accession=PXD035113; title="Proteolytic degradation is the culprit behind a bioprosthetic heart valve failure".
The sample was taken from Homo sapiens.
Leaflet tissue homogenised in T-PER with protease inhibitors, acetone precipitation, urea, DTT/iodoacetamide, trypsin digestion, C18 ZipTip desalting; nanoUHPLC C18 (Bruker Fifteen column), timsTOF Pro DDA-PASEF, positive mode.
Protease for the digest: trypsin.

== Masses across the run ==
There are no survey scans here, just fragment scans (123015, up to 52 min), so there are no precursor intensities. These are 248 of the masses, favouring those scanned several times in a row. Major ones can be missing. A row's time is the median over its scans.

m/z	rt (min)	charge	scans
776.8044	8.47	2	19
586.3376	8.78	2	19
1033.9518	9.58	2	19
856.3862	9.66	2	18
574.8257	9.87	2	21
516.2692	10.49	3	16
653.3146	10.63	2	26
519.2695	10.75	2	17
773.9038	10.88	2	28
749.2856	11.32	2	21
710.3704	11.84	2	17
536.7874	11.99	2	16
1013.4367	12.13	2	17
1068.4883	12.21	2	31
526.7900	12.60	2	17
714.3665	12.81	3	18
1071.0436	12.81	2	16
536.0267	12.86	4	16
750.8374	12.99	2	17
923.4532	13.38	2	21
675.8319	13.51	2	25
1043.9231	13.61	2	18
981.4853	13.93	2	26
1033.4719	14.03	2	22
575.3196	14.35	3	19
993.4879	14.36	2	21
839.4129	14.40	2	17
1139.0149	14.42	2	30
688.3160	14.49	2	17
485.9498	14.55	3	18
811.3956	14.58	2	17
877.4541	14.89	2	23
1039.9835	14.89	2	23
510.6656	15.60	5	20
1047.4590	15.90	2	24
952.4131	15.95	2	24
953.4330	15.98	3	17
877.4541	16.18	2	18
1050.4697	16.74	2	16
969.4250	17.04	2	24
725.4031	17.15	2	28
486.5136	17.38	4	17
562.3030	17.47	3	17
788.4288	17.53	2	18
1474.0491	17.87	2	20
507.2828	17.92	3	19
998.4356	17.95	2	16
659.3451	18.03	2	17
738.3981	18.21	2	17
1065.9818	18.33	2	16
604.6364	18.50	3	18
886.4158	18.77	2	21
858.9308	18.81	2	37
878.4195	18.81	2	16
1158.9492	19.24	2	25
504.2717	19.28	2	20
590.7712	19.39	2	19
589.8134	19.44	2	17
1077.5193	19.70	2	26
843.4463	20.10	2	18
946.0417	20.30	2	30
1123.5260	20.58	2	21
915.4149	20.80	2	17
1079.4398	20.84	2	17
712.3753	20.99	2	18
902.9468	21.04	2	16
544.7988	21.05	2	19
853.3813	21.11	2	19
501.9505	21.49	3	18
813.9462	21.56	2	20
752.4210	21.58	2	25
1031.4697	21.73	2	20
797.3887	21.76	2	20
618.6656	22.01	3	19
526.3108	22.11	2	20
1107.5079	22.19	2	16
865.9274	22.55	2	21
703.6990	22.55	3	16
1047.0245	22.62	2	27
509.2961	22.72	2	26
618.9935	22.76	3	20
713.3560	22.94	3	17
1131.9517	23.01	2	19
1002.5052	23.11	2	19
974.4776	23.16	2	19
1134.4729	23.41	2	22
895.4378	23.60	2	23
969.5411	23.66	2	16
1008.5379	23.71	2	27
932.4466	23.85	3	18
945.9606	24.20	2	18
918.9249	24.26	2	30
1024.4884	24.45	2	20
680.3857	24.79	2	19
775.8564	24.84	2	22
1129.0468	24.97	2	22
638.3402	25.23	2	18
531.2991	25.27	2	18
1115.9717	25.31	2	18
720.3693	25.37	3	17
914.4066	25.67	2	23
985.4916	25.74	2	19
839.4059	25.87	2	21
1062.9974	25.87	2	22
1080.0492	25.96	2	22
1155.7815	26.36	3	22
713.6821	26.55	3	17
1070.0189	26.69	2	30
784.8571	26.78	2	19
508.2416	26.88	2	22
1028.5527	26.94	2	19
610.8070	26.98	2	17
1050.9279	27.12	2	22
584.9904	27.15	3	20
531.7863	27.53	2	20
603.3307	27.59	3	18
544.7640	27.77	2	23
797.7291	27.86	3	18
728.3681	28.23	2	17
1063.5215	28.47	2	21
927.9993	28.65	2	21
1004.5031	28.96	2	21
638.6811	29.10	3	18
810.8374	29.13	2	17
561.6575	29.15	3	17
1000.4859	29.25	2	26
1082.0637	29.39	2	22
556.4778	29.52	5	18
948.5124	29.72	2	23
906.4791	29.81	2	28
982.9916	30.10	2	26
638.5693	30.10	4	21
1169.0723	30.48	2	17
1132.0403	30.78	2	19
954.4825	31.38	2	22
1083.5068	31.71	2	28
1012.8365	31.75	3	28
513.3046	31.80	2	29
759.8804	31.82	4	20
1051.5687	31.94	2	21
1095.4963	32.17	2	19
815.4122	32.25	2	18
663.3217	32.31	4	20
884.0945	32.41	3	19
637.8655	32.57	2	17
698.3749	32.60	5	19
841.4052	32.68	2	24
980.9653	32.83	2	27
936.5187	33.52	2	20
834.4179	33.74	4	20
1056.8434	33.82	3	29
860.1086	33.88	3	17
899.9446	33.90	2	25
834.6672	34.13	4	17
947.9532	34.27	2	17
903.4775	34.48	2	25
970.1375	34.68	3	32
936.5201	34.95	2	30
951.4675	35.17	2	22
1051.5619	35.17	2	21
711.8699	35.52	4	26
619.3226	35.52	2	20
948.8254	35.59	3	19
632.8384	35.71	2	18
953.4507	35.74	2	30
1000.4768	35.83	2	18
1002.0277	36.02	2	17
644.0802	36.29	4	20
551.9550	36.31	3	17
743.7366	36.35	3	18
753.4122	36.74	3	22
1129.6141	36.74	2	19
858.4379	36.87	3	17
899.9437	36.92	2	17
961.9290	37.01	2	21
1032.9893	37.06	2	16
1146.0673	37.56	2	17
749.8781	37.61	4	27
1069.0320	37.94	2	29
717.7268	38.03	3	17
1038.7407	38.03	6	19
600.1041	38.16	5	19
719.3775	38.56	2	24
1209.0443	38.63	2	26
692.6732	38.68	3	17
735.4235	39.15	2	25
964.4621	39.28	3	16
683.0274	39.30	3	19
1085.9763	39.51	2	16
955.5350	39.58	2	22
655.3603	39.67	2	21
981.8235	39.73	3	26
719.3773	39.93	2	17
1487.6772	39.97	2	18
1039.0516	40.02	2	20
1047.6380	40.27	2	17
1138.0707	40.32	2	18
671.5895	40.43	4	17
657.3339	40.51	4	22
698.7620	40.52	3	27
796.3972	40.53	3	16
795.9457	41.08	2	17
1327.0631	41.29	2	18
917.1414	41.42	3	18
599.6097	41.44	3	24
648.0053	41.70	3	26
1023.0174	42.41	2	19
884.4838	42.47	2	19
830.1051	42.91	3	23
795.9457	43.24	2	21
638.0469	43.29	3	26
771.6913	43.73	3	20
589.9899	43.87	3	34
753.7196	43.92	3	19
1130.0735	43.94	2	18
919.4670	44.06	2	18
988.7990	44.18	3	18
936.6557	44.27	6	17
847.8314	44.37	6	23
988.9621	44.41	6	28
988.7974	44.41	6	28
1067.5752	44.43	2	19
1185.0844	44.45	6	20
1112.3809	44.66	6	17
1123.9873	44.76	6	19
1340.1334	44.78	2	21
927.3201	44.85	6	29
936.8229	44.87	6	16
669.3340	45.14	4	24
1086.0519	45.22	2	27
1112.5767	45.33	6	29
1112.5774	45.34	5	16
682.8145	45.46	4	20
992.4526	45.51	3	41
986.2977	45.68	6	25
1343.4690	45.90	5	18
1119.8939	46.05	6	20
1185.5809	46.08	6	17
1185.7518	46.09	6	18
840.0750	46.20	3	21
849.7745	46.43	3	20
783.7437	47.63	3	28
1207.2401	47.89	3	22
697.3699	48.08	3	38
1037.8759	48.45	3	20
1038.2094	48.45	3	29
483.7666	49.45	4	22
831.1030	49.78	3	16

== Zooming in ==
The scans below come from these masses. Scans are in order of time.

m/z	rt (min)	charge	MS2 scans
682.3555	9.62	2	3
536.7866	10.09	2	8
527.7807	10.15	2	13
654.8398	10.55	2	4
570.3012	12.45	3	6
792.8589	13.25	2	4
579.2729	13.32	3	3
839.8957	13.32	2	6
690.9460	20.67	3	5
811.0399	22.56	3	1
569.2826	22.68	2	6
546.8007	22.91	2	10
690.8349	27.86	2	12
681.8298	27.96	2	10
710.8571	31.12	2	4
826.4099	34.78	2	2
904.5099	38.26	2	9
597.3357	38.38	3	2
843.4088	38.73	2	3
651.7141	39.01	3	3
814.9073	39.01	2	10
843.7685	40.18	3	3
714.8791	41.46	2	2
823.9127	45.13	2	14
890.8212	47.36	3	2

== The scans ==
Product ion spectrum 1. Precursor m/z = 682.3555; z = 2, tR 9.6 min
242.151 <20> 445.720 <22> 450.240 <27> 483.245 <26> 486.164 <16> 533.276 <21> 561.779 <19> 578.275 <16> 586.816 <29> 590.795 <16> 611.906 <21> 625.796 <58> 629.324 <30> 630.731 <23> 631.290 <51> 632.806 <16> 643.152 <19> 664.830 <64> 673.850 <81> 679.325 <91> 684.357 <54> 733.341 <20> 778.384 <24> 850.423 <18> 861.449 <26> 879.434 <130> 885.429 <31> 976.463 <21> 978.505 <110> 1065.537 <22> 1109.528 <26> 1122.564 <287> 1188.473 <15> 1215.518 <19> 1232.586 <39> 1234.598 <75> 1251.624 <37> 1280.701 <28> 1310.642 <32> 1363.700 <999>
Fragment assignments: 578.28 y4, 679.33 y5, 778.38 y6, 879.43 y7, 978.51 y8, 1065.54 y9, 533.28 y9++, 1122.56 y10, 561.78 y10++, 242.15 b2, 1232.59 y11-H2O, 673.85 prec-NH3++, 1363.70 prec
Potential peptides:
1) LQGSVTVTC[Carbamidomethyl]RN[Deamidated]K [probable, 95%]

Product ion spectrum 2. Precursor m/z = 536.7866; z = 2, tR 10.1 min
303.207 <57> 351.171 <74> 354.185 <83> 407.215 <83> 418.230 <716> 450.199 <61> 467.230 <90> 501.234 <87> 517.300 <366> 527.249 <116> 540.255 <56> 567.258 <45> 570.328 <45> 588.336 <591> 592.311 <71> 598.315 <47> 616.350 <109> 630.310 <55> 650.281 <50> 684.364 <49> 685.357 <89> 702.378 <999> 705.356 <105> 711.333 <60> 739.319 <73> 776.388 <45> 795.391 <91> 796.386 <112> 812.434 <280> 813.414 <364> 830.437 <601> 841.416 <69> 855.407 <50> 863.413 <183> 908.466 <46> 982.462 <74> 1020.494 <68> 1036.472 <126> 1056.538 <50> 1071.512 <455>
Fragment assignments: 418.23 y4, 517.30 y5, 588.34 y6, 570.33 y6-H2O, 467.23 b5-H2O
Potential peptides:
1) EGQAVAVPSSK [probable, 90%]

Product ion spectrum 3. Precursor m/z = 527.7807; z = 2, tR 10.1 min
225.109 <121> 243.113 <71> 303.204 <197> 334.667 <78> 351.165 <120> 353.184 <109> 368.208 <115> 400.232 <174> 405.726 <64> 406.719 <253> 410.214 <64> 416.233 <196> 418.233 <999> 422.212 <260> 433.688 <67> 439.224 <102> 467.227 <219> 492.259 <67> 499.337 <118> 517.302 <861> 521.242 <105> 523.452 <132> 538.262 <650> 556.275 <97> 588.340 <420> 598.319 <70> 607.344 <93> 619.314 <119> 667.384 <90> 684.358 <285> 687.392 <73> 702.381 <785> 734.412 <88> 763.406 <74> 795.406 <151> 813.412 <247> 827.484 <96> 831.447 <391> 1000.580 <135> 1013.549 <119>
Fragment assignments: 418.23 y4, 517.30 y5, 588.34 y6, 467.23 b5, 538.26 b6, 521.24 b6-NH3
Potential peptides:
1) [Glu->pyro-Glu]-EGQAVAVPSSK [uncertain, 40%]
2) something else [uncertain, 60%]

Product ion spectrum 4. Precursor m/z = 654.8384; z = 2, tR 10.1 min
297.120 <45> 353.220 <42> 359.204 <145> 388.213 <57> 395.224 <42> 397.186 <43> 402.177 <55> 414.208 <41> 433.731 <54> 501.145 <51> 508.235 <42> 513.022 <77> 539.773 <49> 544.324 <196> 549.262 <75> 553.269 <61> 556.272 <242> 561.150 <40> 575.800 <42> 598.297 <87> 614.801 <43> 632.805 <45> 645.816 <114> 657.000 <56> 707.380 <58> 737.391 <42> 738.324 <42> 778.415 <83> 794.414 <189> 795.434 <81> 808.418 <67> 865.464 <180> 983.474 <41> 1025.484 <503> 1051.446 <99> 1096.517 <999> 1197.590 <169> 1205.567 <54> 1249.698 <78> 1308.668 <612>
Fragment assignments: 359.20 y3, 544.32 y4, 707.38 y5, 794.41 y6, 865.46 y7, 1025.48 y8, 1096.52 y9, 598.30 y10++, 1308.67 prec, 402.18 internal VAC[Carbamidomethyl]A
Potential peptides:
1) IVAC[Carbamidomethyl]ASYK[Carbamidomethyl]PSR [probable, 90%]

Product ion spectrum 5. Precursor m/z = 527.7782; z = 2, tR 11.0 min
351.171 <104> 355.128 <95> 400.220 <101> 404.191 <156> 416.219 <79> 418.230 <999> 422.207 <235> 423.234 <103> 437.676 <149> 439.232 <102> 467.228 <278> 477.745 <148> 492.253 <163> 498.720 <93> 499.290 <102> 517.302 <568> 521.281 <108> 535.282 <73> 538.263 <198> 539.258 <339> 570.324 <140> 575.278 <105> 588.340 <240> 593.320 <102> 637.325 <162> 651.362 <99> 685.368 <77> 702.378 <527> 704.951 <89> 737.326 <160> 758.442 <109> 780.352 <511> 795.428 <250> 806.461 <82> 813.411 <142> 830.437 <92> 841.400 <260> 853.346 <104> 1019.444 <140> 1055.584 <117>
Fragment assignments: 418.23 y4, 517.30 y5, 588.34 y6, 758.44 y8, 467.23 b5, 538.26 b6, 637.33 b7, 400.22 y4-H2O, 499.29 y5-H2O, 570.32 y6-H2O, 439.23 a5
Potential peptides:
1) [Glu->pyro-Glu]-EGQAVAVPSSK [uncertain, 40%]
2) something else [uncertain, 60%]

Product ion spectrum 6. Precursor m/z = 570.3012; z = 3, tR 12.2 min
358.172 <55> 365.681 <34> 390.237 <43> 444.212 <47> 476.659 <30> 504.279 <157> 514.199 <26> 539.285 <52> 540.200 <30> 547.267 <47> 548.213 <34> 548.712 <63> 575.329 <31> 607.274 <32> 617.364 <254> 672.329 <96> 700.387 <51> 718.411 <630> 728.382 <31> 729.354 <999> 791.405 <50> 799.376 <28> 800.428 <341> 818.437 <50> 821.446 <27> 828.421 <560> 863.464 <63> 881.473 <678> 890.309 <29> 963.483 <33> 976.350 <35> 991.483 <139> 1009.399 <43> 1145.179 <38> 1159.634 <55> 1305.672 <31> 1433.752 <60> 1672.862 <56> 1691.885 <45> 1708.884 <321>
Fragment assignments: 390.24 y3, 504.28 y4, 617.36 y5, 718.41 y6, 881.47 y7, 672.33 b6, 729.35 b7, 828.42 b8, 991.48 b9, 863.46 y7-H2O, 800.43 a8, 1708.88 prec, 358.17 internal NDK, 444.21 internal TLND
Potential peptides:
1) LRTEGDGVYTLNDKK [secure, 99%]

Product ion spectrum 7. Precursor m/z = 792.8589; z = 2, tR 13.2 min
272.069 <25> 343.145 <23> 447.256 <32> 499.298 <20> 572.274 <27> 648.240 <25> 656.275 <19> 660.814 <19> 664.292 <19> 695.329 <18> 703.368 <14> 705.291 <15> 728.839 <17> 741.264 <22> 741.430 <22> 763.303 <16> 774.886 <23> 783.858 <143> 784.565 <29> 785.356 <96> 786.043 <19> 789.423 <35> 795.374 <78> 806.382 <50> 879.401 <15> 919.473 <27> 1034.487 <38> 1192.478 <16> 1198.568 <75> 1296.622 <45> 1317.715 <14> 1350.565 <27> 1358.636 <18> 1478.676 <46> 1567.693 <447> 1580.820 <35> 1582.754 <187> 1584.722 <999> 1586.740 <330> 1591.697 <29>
Fragment assignments: 447.26 y4, 806.38 y7, 919.47 y8, 1034.49 y9, 1296.62 y11, 728.84 y12++, 272.07 b2-NH3, 648.24 b5-H2O, 783.86 prec-H2O++, 1584.72 prec
Potential peptides:
1) QC[Carbamidomethyl]VYDLC[Carbamidomethyl]AQKGDK [probable, 90%]

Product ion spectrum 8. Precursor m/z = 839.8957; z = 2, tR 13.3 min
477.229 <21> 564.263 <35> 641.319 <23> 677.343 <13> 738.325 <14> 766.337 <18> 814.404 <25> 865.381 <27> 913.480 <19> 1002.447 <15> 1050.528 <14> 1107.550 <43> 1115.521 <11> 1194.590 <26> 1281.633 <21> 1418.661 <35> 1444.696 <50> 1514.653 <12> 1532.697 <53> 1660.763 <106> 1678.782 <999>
Fragment assignments: 477.23 y4, 564.26 y5, 677.34 y6, 814.40 y7, 913.48 y8, 1050.53 y9, 1107.55 y10, 1194.59 y11, 1281.63 y12, 641.32 y12++, 1444.70 y13, 865.38 b8, 1002.45 b9, 1115.52 b10, 1418.66 b13, 1532.70 b14, 1514.65 b14-H2O, 1678.78 prec
Potential peptides:
1) FSYSSGHVHLSSENK [secure, 99%]

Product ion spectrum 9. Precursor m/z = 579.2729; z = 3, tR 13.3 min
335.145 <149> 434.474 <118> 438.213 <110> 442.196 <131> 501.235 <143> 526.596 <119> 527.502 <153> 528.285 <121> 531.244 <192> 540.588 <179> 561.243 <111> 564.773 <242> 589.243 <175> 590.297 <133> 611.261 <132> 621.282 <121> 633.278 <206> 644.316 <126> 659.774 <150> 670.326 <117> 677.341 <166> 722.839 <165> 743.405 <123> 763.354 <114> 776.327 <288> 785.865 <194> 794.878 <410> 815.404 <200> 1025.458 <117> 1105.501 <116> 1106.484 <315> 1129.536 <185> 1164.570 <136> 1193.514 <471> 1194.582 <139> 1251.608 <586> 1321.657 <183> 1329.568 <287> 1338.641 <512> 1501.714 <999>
Fragment assignments: 677.34 y6, 1164.57 y10, 1251.61 y11, 1338.64 y12, 1501.71 y13, 794.88 y14++, 785.87 y14-H2O++, 621.28 b11-H2O++
Potential peptides:
1) FSYSSGHVH[Carbamidomethyl]LSSENK [outside chance, 15%]
2) FSYSSGH[Carbamidomethyl]VHLSSENK [outside chance, 10%]
3) FSYSSGHVHLSSE[Carbamidomethyl]NK [outside chance, 5%]
4) something else [favoured, 70%]

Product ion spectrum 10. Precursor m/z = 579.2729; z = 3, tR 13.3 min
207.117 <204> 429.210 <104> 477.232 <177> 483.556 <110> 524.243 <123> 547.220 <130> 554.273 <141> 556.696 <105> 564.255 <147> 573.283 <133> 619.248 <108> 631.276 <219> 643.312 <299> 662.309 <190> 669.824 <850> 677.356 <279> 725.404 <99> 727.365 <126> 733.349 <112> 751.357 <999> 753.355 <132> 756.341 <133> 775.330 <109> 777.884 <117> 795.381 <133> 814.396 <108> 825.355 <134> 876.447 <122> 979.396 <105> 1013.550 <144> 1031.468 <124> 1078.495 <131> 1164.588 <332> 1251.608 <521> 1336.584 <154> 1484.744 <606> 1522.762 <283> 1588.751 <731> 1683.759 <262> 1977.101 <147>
Relative to scan 8, this peptide measures about 57.02 Da heavier. The peaks in common include scan 8's y4, y5, y6 and y7. Shifted by that mass, divided by the ion's charge: that scan's y10 to 1164.59, y11 to 1251.61, y12++ to 669.82.
Fragment assignments: 477.23 y4, 564.26 y5, 677.36 y6, 814.40 y7, 554.27 y9++, 1164.59 y10, 1251.61 y11, 669.82 y12++, 751.36 y13++, 1588.75 y14
Potential peptides:
1) FSYSSGH[Carbamidomethyl]VHLSSENK [favoured, 65%]
2) FSYSSGHVH[Carbamidomethyl]LSSENK [outside chance, 5%]
3) something else [outside chance, 30%]

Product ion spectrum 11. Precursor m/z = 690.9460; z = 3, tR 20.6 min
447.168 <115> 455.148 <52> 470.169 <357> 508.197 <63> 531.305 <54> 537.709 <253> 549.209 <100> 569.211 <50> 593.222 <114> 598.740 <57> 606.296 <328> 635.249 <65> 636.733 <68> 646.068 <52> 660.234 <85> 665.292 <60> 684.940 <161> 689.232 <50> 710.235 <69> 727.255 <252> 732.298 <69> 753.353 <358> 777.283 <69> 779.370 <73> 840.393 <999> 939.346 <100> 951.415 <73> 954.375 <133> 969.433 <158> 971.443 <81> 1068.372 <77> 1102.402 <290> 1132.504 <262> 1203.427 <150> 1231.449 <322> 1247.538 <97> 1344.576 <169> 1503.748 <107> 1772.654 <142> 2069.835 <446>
Fragment assignments: 606.30 y5, 753.35 y6, 840.39 y7, 969.43 y8, 1132.50 y9, 1247.54 y10, 1344.58 y11, 954.38 y15++, 727.26 b5, 939.35 b7, 470.17 b7++, 1102.40 b8, 1231.45 b9, 951.42 y8-H2O, 549.21 b4-H2O, 710.24 b5-NH3, 684.94 prec-H2O+++
Potential peptides:
1) YDKC[Carbamidomethyl]C[Carbamidomethyl]PDYESFC[Carbamidomethyl]AEVK [secure, 99%]

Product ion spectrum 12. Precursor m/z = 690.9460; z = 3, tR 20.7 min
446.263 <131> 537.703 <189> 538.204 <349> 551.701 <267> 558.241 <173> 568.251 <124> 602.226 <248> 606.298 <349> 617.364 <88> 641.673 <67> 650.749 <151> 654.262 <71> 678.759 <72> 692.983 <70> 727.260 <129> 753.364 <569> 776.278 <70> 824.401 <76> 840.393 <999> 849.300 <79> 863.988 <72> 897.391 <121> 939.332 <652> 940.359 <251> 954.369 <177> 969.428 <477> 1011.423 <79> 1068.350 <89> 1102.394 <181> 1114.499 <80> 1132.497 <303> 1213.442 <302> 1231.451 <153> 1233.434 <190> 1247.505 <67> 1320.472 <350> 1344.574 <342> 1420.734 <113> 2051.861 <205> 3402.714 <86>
The same precursor as scan 11 and at about the same time. Shared peaks include scan 11's b9, y5, y6, y7, y8, y9, y11 and y15++.
Fragment assignments: 446.26 y4, 606.30 y5, 753.36 y6, 840.39 y7, 969.43 y8, 1132.50 y9, 1247.51 y10, 1344.57 y11, 954.37 y15++, 727.26 b5, 939.33 b7, 1102.39 b8, 551.70 b8++, 1231.45 b9, 1114.50 y9-H2O, 558.24 y9-NH3++, 1213.44 b9-H2O
Potential peptides:
1) YDKC[Carbamidomethyl]C[Carbamidomethyl]PDYESFC[Carbamidomethyl]AEVK [secure, 99%]

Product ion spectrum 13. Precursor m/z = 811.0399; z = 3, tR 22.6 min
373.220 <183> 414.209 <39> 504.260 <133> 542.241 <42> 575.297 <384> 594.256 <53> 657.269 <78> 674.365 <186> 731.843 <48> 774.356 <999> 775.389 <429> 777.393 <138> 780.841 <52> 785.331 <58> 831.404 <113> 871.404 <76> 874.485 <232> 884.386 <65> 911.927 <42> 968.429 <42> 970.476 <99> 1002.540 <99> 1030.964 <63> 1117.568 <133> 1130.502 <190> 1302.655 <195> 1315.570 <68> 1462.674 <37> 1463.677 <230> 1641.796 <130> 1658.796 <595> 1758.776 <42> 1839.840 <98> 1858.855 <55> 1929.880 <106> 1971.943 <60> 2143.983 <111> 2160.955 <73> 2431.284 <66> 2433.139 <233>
Fragment assignments: 373.22 y3, 504.26 y4, 575.30 y5, 674.37 y6, 874.49 y8, 414.21 b3, 774.36 b6
Potential peptides:
1) RQEC[Carbamidomethyl]SIP[Oxidation]VC[Carbamidomethyl]GQDQ[Ammonia-loss]VTVAMTPR [uncertain, 40%]
2) something else [uncertain, 60%]

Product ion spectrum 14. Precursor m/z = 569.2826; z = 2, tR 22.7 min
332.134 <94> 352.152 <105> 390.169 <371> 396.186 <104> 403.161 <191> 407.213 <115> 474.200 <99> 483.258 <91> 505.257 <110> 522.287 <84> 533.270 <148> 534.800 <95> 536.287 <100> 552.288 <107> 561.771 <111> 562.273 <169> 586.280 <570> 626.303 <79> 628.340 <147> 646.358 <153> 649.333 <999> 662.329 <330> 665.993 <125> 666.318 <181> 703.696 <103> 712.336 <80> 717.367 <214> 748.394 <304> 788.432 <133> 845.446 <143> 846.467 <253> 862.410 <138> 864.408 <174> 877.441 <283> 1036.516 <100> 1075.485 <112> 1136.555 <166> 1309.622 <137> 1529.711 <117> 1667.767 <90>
Fragment assignments: 552.29 y4, 649.33 y5, 748.39 y6, 877.44 y7, 390.17 b3, 586.28 b5
Potential peptides:
1) M[Oxidation]LEVPYVDR [secure, 99%]

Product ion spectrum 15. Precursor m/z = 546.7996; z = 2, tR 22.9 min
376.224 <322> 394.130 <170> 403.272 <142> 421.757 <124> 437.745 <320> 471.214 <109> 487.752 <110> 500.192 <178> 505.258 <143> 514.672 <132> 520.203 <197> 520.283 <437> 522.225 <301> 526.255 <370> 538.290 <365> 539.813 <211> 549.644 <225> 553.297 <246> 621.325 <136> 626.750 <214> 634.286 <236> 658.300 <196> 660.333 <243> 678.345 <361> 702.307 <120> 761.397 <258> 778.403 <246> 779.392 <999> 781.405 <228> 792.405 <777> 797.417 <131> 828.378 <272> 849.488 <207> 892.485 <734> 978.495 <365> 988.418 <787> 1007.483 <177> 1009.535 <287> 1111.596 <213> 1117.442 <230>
Fragment assignments: 538.29 y4, 621.33 y5, 678.35 y6, 779.39 y7, 892.49 y8, 520.28 y4-H2O, 660.33 y6-H2O, 761.40 y7-H2O, 437.75 y8-H2O++
Potential peptides:
1) LSITGT[Dehydrated]YDLK [favoured, 70%]
2) LSITGTYD[Dehydrated]LK [outside chance, 20%]

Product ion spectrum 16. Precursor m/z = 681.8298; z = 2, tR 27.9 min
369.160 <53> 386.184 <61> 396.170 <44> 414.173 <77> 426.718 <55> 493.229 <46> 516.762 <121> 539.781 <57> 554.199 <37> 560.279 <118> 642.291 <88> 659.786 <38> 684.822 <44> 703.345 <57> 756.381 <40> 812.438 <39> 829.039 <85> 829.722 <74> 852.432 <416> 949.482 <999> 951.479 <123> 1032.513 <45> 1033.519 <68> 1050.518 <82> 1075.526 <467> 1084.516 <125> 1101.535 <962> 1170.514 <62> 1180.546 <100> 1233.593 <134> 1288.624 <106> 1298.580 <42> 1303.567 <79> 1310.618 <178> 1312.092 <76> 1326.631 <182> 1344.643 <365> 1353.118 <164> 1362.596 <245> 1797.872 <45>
Fragment assignments: 642.29 y5, 852.43 y7, 426.72 y7++, 949.48 y8, 1032.51 y9, 516.76 y9++, 560.28 y10++, 414.17 b4, 1101.54 y10-H2O, 396.17 b4-H2O, 386.18 a4
Potential peptides:
1) GWST[Dehydrated]PPIC[Carbamidomethyl]SFTK [outside chance, 35%]
2) something else [favoured, 65%]

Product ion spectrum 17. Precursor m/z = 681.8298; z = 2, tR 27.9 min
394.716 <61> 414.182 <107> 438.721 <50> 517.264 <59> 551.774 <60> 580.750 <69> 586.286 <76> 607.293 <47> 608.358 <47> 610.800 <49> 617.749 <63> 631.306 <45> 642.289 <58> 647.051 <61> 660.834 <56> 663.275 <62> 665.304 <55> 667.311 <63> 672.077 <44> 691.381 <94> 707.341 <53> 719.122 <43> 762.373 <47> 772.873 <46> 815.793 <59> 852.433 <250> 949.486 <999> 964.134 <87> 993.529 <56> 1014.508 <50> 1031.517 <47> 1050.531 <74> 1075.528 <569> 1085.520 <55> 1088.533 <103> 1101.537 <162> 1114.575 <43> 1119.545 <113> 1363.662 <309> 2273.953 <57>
Fragment assignments: 642.29 y5, 852.43 y7, 949.49 y8, 1050.53 y9, 1119.55 y10, 414.18 b4, 517.26 y9-NH3++, 1101.54 y10-H2O, 551.77 y10-NH3++
Potential peptides:
1) GWS[Dehydrated]TPPIC[Carbamidomethyl]SFTK [outside chance, 35%]
2) GWST[Dehydrated]PPIC[Carbamidomethyl]SFTK [outside chance, 5%]
3) something else [uncertain, 60%]

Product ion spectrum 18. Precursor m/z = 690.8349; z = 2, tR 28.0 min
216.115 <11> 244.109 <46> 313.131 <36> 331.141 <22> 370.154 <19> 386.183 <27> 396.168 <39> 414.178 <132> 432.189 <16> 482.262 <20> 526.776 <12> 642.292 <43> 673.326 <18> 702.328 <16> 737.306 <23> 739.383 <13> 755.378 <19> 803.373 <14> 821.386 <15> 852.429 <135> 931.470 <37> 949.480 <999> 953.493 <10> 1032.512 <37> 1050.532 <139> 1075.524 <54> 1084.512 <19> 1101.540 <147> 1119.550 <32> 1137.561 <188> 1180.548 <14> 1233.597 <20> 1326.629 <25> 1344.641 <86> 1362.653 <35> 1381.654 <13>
Fragment assignments: 482.26 y4, 642.29 y5, 755.38 y6, 852.43 y7, 949.48 y8, 1050.53 y9, 1137.56 y10, 244.11 b2, 331.14 b3, 432.19 b4, 739.38 b7, 931.47 y8-H2O, 1032.51 y9-H2O, 1119.55 y10-H2O, 313.13 b3-H2O, 414.18 b4-H2O, 216.12 a2, 702.33 internal PPIC[Carbamidomethyl]SF
Potential peptides:
1) GWSTPPIC[Carbamidomethyl]SFTK [secure, 99%]

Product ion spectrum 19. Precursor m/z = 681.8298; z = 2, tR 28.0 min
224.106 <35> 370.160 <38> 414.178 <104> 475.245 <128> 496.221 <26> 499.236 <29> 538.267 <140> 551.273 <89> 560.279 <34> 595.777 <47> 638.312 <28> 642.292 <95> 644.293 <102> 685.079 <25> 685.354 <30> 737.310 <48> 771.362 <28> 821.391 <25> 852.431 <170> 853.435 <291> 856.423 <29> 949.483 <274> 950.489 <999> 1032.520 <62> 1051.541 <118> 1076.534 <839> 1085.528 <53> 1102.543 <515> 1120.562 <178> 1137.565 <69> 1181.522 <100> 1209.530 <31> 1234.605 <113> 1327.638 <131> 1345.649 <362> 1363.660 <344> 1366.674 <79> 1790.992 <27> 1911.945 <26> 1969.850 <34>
Fragment assignments: 642.29 y5, 852.43 y7, 949.48 y8, 475.25 y8++, 1032.52 y9, 560.28 y10++, 414.18 b4, 551.27 y10-H2O++
Potential peptides:
1) GWST[Dehydrated]PPIC[Carbamidomethyl]SFTK [outside chance, 35%]
2) something else [favoured, 65%]

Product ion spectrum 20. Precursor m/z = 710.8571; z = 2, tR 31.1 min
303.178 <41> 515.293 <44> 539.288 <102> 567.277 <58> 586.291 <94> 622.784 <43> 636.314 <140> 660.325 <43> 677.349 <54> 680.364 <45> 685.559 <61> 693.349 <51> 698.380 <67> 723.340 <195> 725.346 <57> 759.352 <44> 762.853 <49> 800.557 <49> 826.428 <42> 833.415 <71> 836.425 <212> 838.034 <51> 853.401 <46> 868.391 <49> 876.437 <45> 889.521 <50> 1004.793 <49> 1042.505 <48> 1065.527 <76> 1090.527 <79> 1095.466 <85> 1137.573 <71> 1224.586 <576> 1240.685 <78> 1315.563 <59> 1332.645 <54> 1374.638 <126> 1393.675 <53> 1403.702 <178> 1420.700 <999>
Fragment assignments: 303.18 y2, 636.31 y5, 723.34 y6, 836.43 y7, 1137.57 y10, 1224.59 y11, 698.38 b7, 567.28 b6-H2O, 680.36 b7-H2O, 1420.70 prec
Potential peptides:
1) PVSDSVLSGFEQR [secure, 99%]

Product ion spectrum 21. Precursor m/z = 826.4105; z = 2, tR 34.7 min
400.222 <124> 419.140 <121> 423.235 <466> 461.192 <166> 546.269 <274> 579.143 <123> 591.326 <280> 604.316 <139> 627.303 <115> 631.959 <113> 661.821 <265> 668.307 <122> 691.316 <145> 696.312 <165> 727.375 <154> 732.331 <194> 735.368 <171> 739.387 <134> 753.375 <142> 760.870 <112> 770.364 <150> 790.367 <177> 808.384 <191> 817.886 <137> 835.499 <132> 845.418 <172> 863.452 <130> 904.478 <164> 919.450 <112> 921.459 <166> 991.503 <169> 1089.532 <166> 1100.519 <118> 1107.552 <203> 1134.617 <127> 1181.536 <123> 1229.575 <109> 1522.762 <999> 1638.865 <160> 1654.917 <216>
Fragment assignments: 423.24 y4, 591.33 y6, 808.38 y8, 921.46 y9, 1107.55 y10, 735.37 y13++, 1229.58 b11, 760.87 b14++, 691.32 y12-NH3++, 817.89 prec-NH3++
Potential peptides:
1) S[Dehydrated]IAQYWLGC[Carbamidomethyl]PAPGHL [uncertain, 50%]
2) something else [uncertain, 50%]

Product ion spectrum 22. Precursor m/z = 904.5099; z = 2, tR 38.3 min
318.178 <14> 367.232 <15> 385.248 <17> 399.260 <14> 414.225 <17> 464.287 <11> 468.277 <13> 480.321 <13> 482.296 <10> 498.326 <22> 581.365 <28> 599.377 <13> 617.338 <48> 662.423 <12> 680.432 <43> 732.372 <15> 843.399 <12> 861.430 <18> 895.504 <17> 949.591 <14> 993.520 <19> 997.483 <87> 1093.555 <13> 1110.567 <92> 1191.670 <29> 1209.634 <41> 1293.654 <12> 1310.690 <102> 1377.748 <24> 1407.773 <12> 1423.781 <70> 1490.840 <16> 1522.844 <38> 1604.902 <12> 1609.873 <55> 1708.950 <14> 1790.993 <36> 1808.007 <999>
Fragment assignments: 318.18 y3, 617.34 y5, 732.37 y6, 997.48 y8, 1110.57 y9, 1209.63 y10, 1310.69 y11, 1423.78 y12, 1522.84 y13, 1609.87 y14, 1708.95 y15, 385.25 b4, 498.33 b5, 599.38 b6, 1191.67 b11, 1377.75 b12, 1490.84 b13, 1604.90 b14, 843.40 y7-NH3, 1093.56 y9-NH3, 1293.65 y11-NH3, 367.23 b4-H2O, 480.32 b5-H2O, 581.37 b6-H2O, 680.43 b7-H2O, 895.50 prec-H2O++, 1808.01 prec, 399.26 internal VSVL
Potential peptides:
1) VVSVLTVLHQDWLNGK [secure, 99%]

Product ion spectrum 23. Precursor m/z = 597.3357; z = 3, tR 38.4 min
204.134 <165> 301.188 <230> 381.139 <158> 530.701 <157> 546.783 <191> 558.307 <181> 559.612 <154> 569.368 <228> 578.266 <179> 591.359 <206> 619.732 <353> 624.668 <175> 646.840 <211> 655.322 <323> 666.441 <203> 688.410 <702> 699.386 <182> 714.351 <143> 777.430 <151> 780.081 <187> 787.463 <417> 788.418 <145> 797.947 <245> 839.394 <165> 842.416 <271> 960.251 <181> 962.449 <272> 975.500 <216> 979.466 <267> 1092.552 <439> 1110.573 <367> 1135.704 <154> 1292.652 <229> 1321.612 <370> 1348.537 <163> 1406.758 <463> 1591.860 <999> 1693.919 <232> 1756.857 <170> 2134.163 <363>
Fragment assignments: 204.13 y2, 714.35 y6, 842.42 y7, 979.47 y8, 1092.55 y9, 546.78 y9++, 646.84 y11++, 1591.86 y14, 962.45 y8-NH3
Potential peptides:
1) VVSVLTVLHQD[Dehydrated]WLNGK [outside chance, 35%]
2) something else [favoured, 65%]

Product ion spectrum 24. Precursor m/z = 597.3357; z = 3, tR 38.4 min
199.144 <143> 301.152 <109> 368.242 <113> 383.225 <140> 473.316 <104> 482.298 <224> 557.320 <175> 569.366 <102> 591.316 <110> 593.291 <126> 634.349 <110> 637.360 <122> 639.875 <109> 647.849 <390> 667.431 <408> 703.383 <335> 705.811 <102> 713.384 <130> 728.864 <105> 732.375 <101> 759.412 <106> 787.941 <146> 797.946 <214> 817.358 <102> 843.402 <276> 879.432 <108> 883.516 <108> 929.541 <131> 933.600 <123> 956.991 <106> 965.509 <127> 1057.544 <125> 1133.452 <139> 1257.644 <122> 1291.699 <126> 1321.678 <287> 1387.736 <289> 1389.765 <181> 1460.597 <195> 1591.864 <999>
Fragment assignments: 732.38 y6, 703.38 y12++, 1591.86 y14, 199.14 b2, 301.15 y3-NH3, 843.40 y7-NH3, 1387.74 y12-H2O
Potential peptides:
1) VVSVLT[Dehydrated]VLHQDWLNGK [outside chance, 30%]
2) something else [favoured, 70%]

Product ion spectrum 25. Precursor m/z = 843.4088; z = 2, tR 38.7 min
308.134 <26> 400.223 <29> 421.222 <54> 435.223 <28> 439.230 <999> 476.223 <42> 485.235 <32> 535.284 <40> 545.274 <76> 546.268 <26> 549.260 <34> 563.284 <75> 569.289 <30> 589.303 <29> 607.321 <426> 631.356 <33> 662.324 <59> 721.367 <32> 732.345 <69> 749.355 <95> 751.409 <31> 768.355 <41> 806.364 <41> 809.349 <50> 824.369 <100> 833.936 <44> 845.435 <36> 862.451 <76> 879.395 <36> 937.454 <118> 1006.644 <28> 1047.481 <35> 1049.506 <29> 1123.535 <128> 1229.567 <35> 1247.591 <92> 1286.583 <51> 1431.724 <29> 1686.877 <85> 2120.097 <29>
Fragment assignments: 439.23 y4, 607.32 y6, 824.37 y8, 937.45 y9, 1123.54 y10, 1286.58 y11, 400.22 b4, 563.28 b5, 749.36 b6, 862.45 b7, 1247.59 b11, 421.22 y4-H2O, 545.27 b5-H2O, 732.35 b6-NH3, 1229.57 b11-H2O, 535.28 a5, 721.37 a6, 308.13 internal P[Oxidation]GH, 476.22 internal PAP[Oxidation]GH
Potential peptides:
1) SIAQYWLGC[Carbamidomethyl]PAP[Oxidation]GHL [outside chance, 35%]
2) something else [favoured, 65%]

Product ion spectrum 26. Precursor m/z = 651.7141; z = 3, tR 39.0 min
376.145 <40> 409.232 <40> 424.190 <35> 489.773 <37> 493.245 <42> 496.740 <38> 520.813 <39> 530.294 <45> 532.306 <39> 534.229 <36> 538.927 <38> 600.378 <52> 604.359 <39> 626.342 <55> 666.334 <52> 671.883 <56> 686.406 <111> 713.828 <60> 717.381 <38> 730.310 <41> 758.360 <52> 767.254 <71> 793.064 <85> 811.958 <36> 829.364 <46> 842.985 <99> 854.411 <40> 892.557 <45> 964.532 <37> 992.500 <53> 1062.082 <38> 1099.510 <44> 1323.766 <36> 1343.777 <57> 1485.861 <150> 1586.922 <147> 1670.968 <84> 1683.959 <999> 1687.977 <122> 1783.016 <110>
Fragment assignments: 520.81 y9++, 686.41 y12++, 1485.86 y13, 1586.92 y14, 1683.96 y15, 1783.02 y16
Potential peptides:
1) GLVPTNAIFITVLRDPAR [probable, 90%]

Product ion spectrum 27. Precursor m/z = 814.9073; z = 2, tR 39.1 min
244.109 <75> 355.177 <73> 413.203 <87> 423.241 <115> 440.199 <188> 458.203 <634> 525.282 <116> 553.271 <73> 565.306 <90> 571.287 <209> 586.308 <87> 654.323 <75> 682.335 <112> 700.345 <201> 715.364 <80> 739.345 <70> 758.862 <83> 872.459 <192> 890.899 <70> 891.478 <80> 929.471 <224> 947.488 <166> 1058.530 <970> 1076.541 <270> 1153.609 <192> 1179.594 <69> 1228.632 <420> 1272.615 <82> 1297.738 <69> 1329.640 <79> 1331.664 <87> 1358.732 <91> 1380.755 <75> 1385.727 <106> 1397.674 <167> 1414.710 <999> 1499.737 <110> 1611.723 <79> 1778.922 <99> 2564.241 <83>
Fragment assignments: 423.24 y3, 565.31 y5, 872.46 y8, 929.47 y9, 1058.53 y10, 586.31 y11++, 1228.63 y12, 1414.71 y13, 458.20 b4, 571.29 b5, 1153.61 y11-H2O, 1397.67 y13-NH3, 440.20 b4-H2O, 553.27 b5-H2O, 739.35 b7-H2O, 244.11 internal WG
Potential peptides:
1) DVWGIEGPID[Dehydrated]AAFTR [favoured, 80%]
2) DVWGIE[Dehydrated]GPIDAAFTR [outside chance, 5%]
3) something else [outside chance, 15%]

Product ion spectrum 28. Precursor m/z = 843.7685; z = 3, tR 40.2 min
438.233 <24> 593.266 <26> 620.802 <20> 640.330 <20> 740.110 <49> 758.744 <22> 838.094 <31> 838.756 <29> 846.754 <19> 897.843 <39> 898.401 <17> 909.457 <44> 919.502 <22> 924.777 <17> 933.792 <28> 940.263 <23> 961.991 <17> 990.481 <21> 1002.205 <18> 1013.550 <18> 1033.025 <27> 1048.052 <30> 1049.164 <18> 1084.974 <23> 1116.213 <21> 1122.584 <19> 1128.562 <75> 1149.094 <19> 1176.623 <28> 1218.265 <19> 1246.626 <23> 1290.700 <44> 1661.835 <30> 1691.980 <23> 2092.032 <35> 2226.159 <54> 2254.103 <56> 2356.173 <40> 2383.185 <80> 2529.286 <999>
Fragment assignments: 438.23 y3, 1176.62 y10, 593.27 b4, 898.40 b7, 620.80 b10++, 1661.84 b14, 2092.03 b18, 2383.19 b20, 838.09 prec-NH3+++, 2529.29 prec
Potential peptides:
1) [Carbamidomethyl]-YRTDTGFLQTLGHNLFGIYQK [outside chance, 30%]
2) YRTD[Carbamidomethyl]TGFLQTLGHNLFGIYQK [outside chance, 5%]
3) something else [favoured, 65%]

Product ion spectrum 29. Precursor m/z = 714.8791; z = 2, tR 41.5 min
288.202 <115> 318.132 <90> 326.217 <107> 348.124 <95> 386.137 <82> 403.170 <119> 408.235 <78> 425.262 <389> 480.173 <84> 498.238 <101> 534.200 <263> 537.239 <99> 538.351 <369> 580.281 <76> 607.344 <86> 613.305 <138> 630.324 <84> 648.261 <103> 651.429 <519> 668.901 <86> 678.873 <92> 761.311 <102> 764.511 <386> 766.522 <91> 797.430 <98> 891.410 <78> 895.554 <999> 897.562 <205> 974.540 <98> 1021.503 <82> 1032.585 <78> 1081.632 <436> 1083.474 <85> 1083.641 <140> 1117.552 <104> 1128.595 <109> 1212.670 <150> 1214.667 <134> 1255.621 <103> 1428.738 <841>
Fragment assignments: none
Potential peptides: no peptide assigned

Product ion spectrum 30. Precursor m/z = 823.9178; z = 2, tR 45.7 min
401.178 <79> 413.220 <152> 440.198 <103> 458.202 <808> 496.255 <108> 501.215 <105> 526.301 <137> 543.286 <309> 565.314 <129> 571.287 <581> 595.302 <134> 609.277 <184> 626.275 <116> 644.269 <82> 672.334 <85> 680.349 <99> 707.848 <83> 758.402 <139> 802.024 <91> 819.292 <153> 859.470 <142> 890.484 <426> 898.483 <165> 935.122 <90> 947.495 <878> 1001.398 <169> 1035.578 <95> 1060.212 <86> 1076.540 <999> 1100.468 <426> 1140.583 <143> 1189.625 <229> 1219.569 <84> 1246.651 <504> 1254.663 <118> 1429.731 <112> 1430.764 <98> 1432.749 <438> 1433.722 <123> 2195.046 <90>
Fragment assignments: 565.31 y5, 680.35 y6, 890.48 y8, 947.50 y9, 1076.54 y10, 1189.63 y11, 1246.65 y12, 1432.75 y13, 401.18 b3, 458.20 b4, 571.29 b5, 707.85 y13-H2O++, 440.20 b4-H2O
Potential peptides:
1) DVWGIEGPIDAAFTR [probable, 90%]

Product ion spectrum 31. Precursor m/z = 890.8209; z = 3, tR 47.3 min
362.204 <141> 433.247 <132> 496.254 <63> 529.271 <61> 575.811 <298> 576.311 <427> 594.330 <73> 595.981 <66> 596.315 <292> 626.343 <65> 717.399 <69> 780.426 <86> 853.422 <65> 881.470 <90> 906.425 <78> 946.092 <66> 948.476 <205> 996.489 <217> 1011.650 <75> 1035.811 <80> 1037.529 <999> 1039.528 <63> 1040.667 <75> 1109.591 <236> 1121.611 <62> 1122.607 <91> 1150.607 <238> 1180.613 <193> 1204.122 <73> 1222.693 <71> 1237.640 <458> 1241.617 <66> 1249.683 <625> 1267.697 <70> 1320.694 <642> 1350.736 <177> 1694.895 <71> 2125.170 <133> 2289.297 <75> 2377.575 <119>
Fragment assignments: 362.20 y4, 433.25 y5, 596.32 y6, 780.43 y8, 881.47 y9, 996.49 y10, 1109.59 y11, 1180.61 y12, 1237.64 y13, 1350.74 y14, 594.33 b5, 853.42 b7, 1037.53 b9, 1150.61 b10, 575.81 b10++, 1249.68 b11, 1320.69 b12, 717.40 b13++, 576.31 b5-H2O, 948.48 b8-H2O
Potential peptides:
1) LHLETD[Carbamidomethyl]SLALVALGALDTALYAAGSK [outside chance, 30%]
2) [Carbamidomethyl]-LHLETDSLALVALGALDTALYAAGSK [outside chance, 20%]
3) LH[Carbamidomethyl]LETDSLALVALGALDTALYAAGSK [outside chance, 10%]
4) something else [uncertain, 40%]

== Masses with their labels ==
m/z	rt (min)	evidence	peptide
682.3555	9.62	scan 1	LQGSVTVTC[Carbamidomethyl]RN[Deamidated]K
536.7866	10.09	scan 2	EGQAVAVPSSK
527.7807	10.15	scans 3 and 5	[Glu->pyro-Glu]-EGQAVAVPSSK (only a guess)
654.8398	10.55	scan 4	IVAC[Carbamidomethyl]ASYK[Carbamidomethyl]PSR
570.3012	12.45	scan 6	LRTEGDGVYTLNDKK
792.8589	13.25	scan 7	QC[Carbamidomethyl]VYDLC[Carbamidomethyl]AQKGDK
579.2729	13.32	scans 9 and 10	FSYSSGH[Carbamidomethyl]VHLSSENK (uncertain)
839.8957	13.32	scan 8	FSYSSGHVHLSSENK
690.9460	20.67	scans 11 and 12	YDKC[Carbamidomethyl]C[Carbamidomethyl]PDYESFC[Carbamidomethyl]AEVK
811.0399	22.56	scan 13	RQEC[Carbamidomethyl]SIP[Oxidation]VC[Carbamidomethyl]GQDQ[Ammonia-loss]VTVAMTPR (only a guess)
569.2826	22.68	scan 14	M[Oxidation]LEVPYVDR
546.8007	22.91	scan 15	LSITGT[Dehydrated]YDLK (site uncertain)
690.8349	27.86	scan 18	GWSTPPIC[Carbamidomethyl]SFTK
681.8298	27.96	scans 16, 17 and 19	GWST[Dehydrated]PPIC[Carbamidomethyl]SFTK (only a guess)
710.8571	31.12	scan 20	PVSDSVLSGFEQR
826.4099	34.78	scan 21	S[Dehydrated]IAQYWLGC[Carbamidomethyl]PAPGHL (only a guess)
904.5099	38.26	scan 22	VVSVLTVLHQDWLNGK
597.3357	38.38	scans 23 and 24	VVSVLTVLHQD[Dehydrated]WLNGK (only a guess)
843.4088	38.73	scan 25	SIAQYWLGC[Carbamidomethyl]PAP[Oxidation]GHL (only a guess)
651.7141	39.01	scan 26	GLVPTNAIFITVLRDPAR
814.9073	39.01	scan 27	DVWGIEGPID[Dehydrated]AAFTR (site uncertain)
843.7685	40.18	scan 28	[Carbamidomethyl]-YRTDTGFLQTLGHNLFGIYQK (only a guess)
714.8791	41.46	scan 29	unassigned
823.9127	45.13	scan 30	DVWGIEGPIDAAFTR
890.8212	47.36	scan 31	LHLETD[Carbamidomethyl]SLALVALGALDTALYAAGSK (only a guess)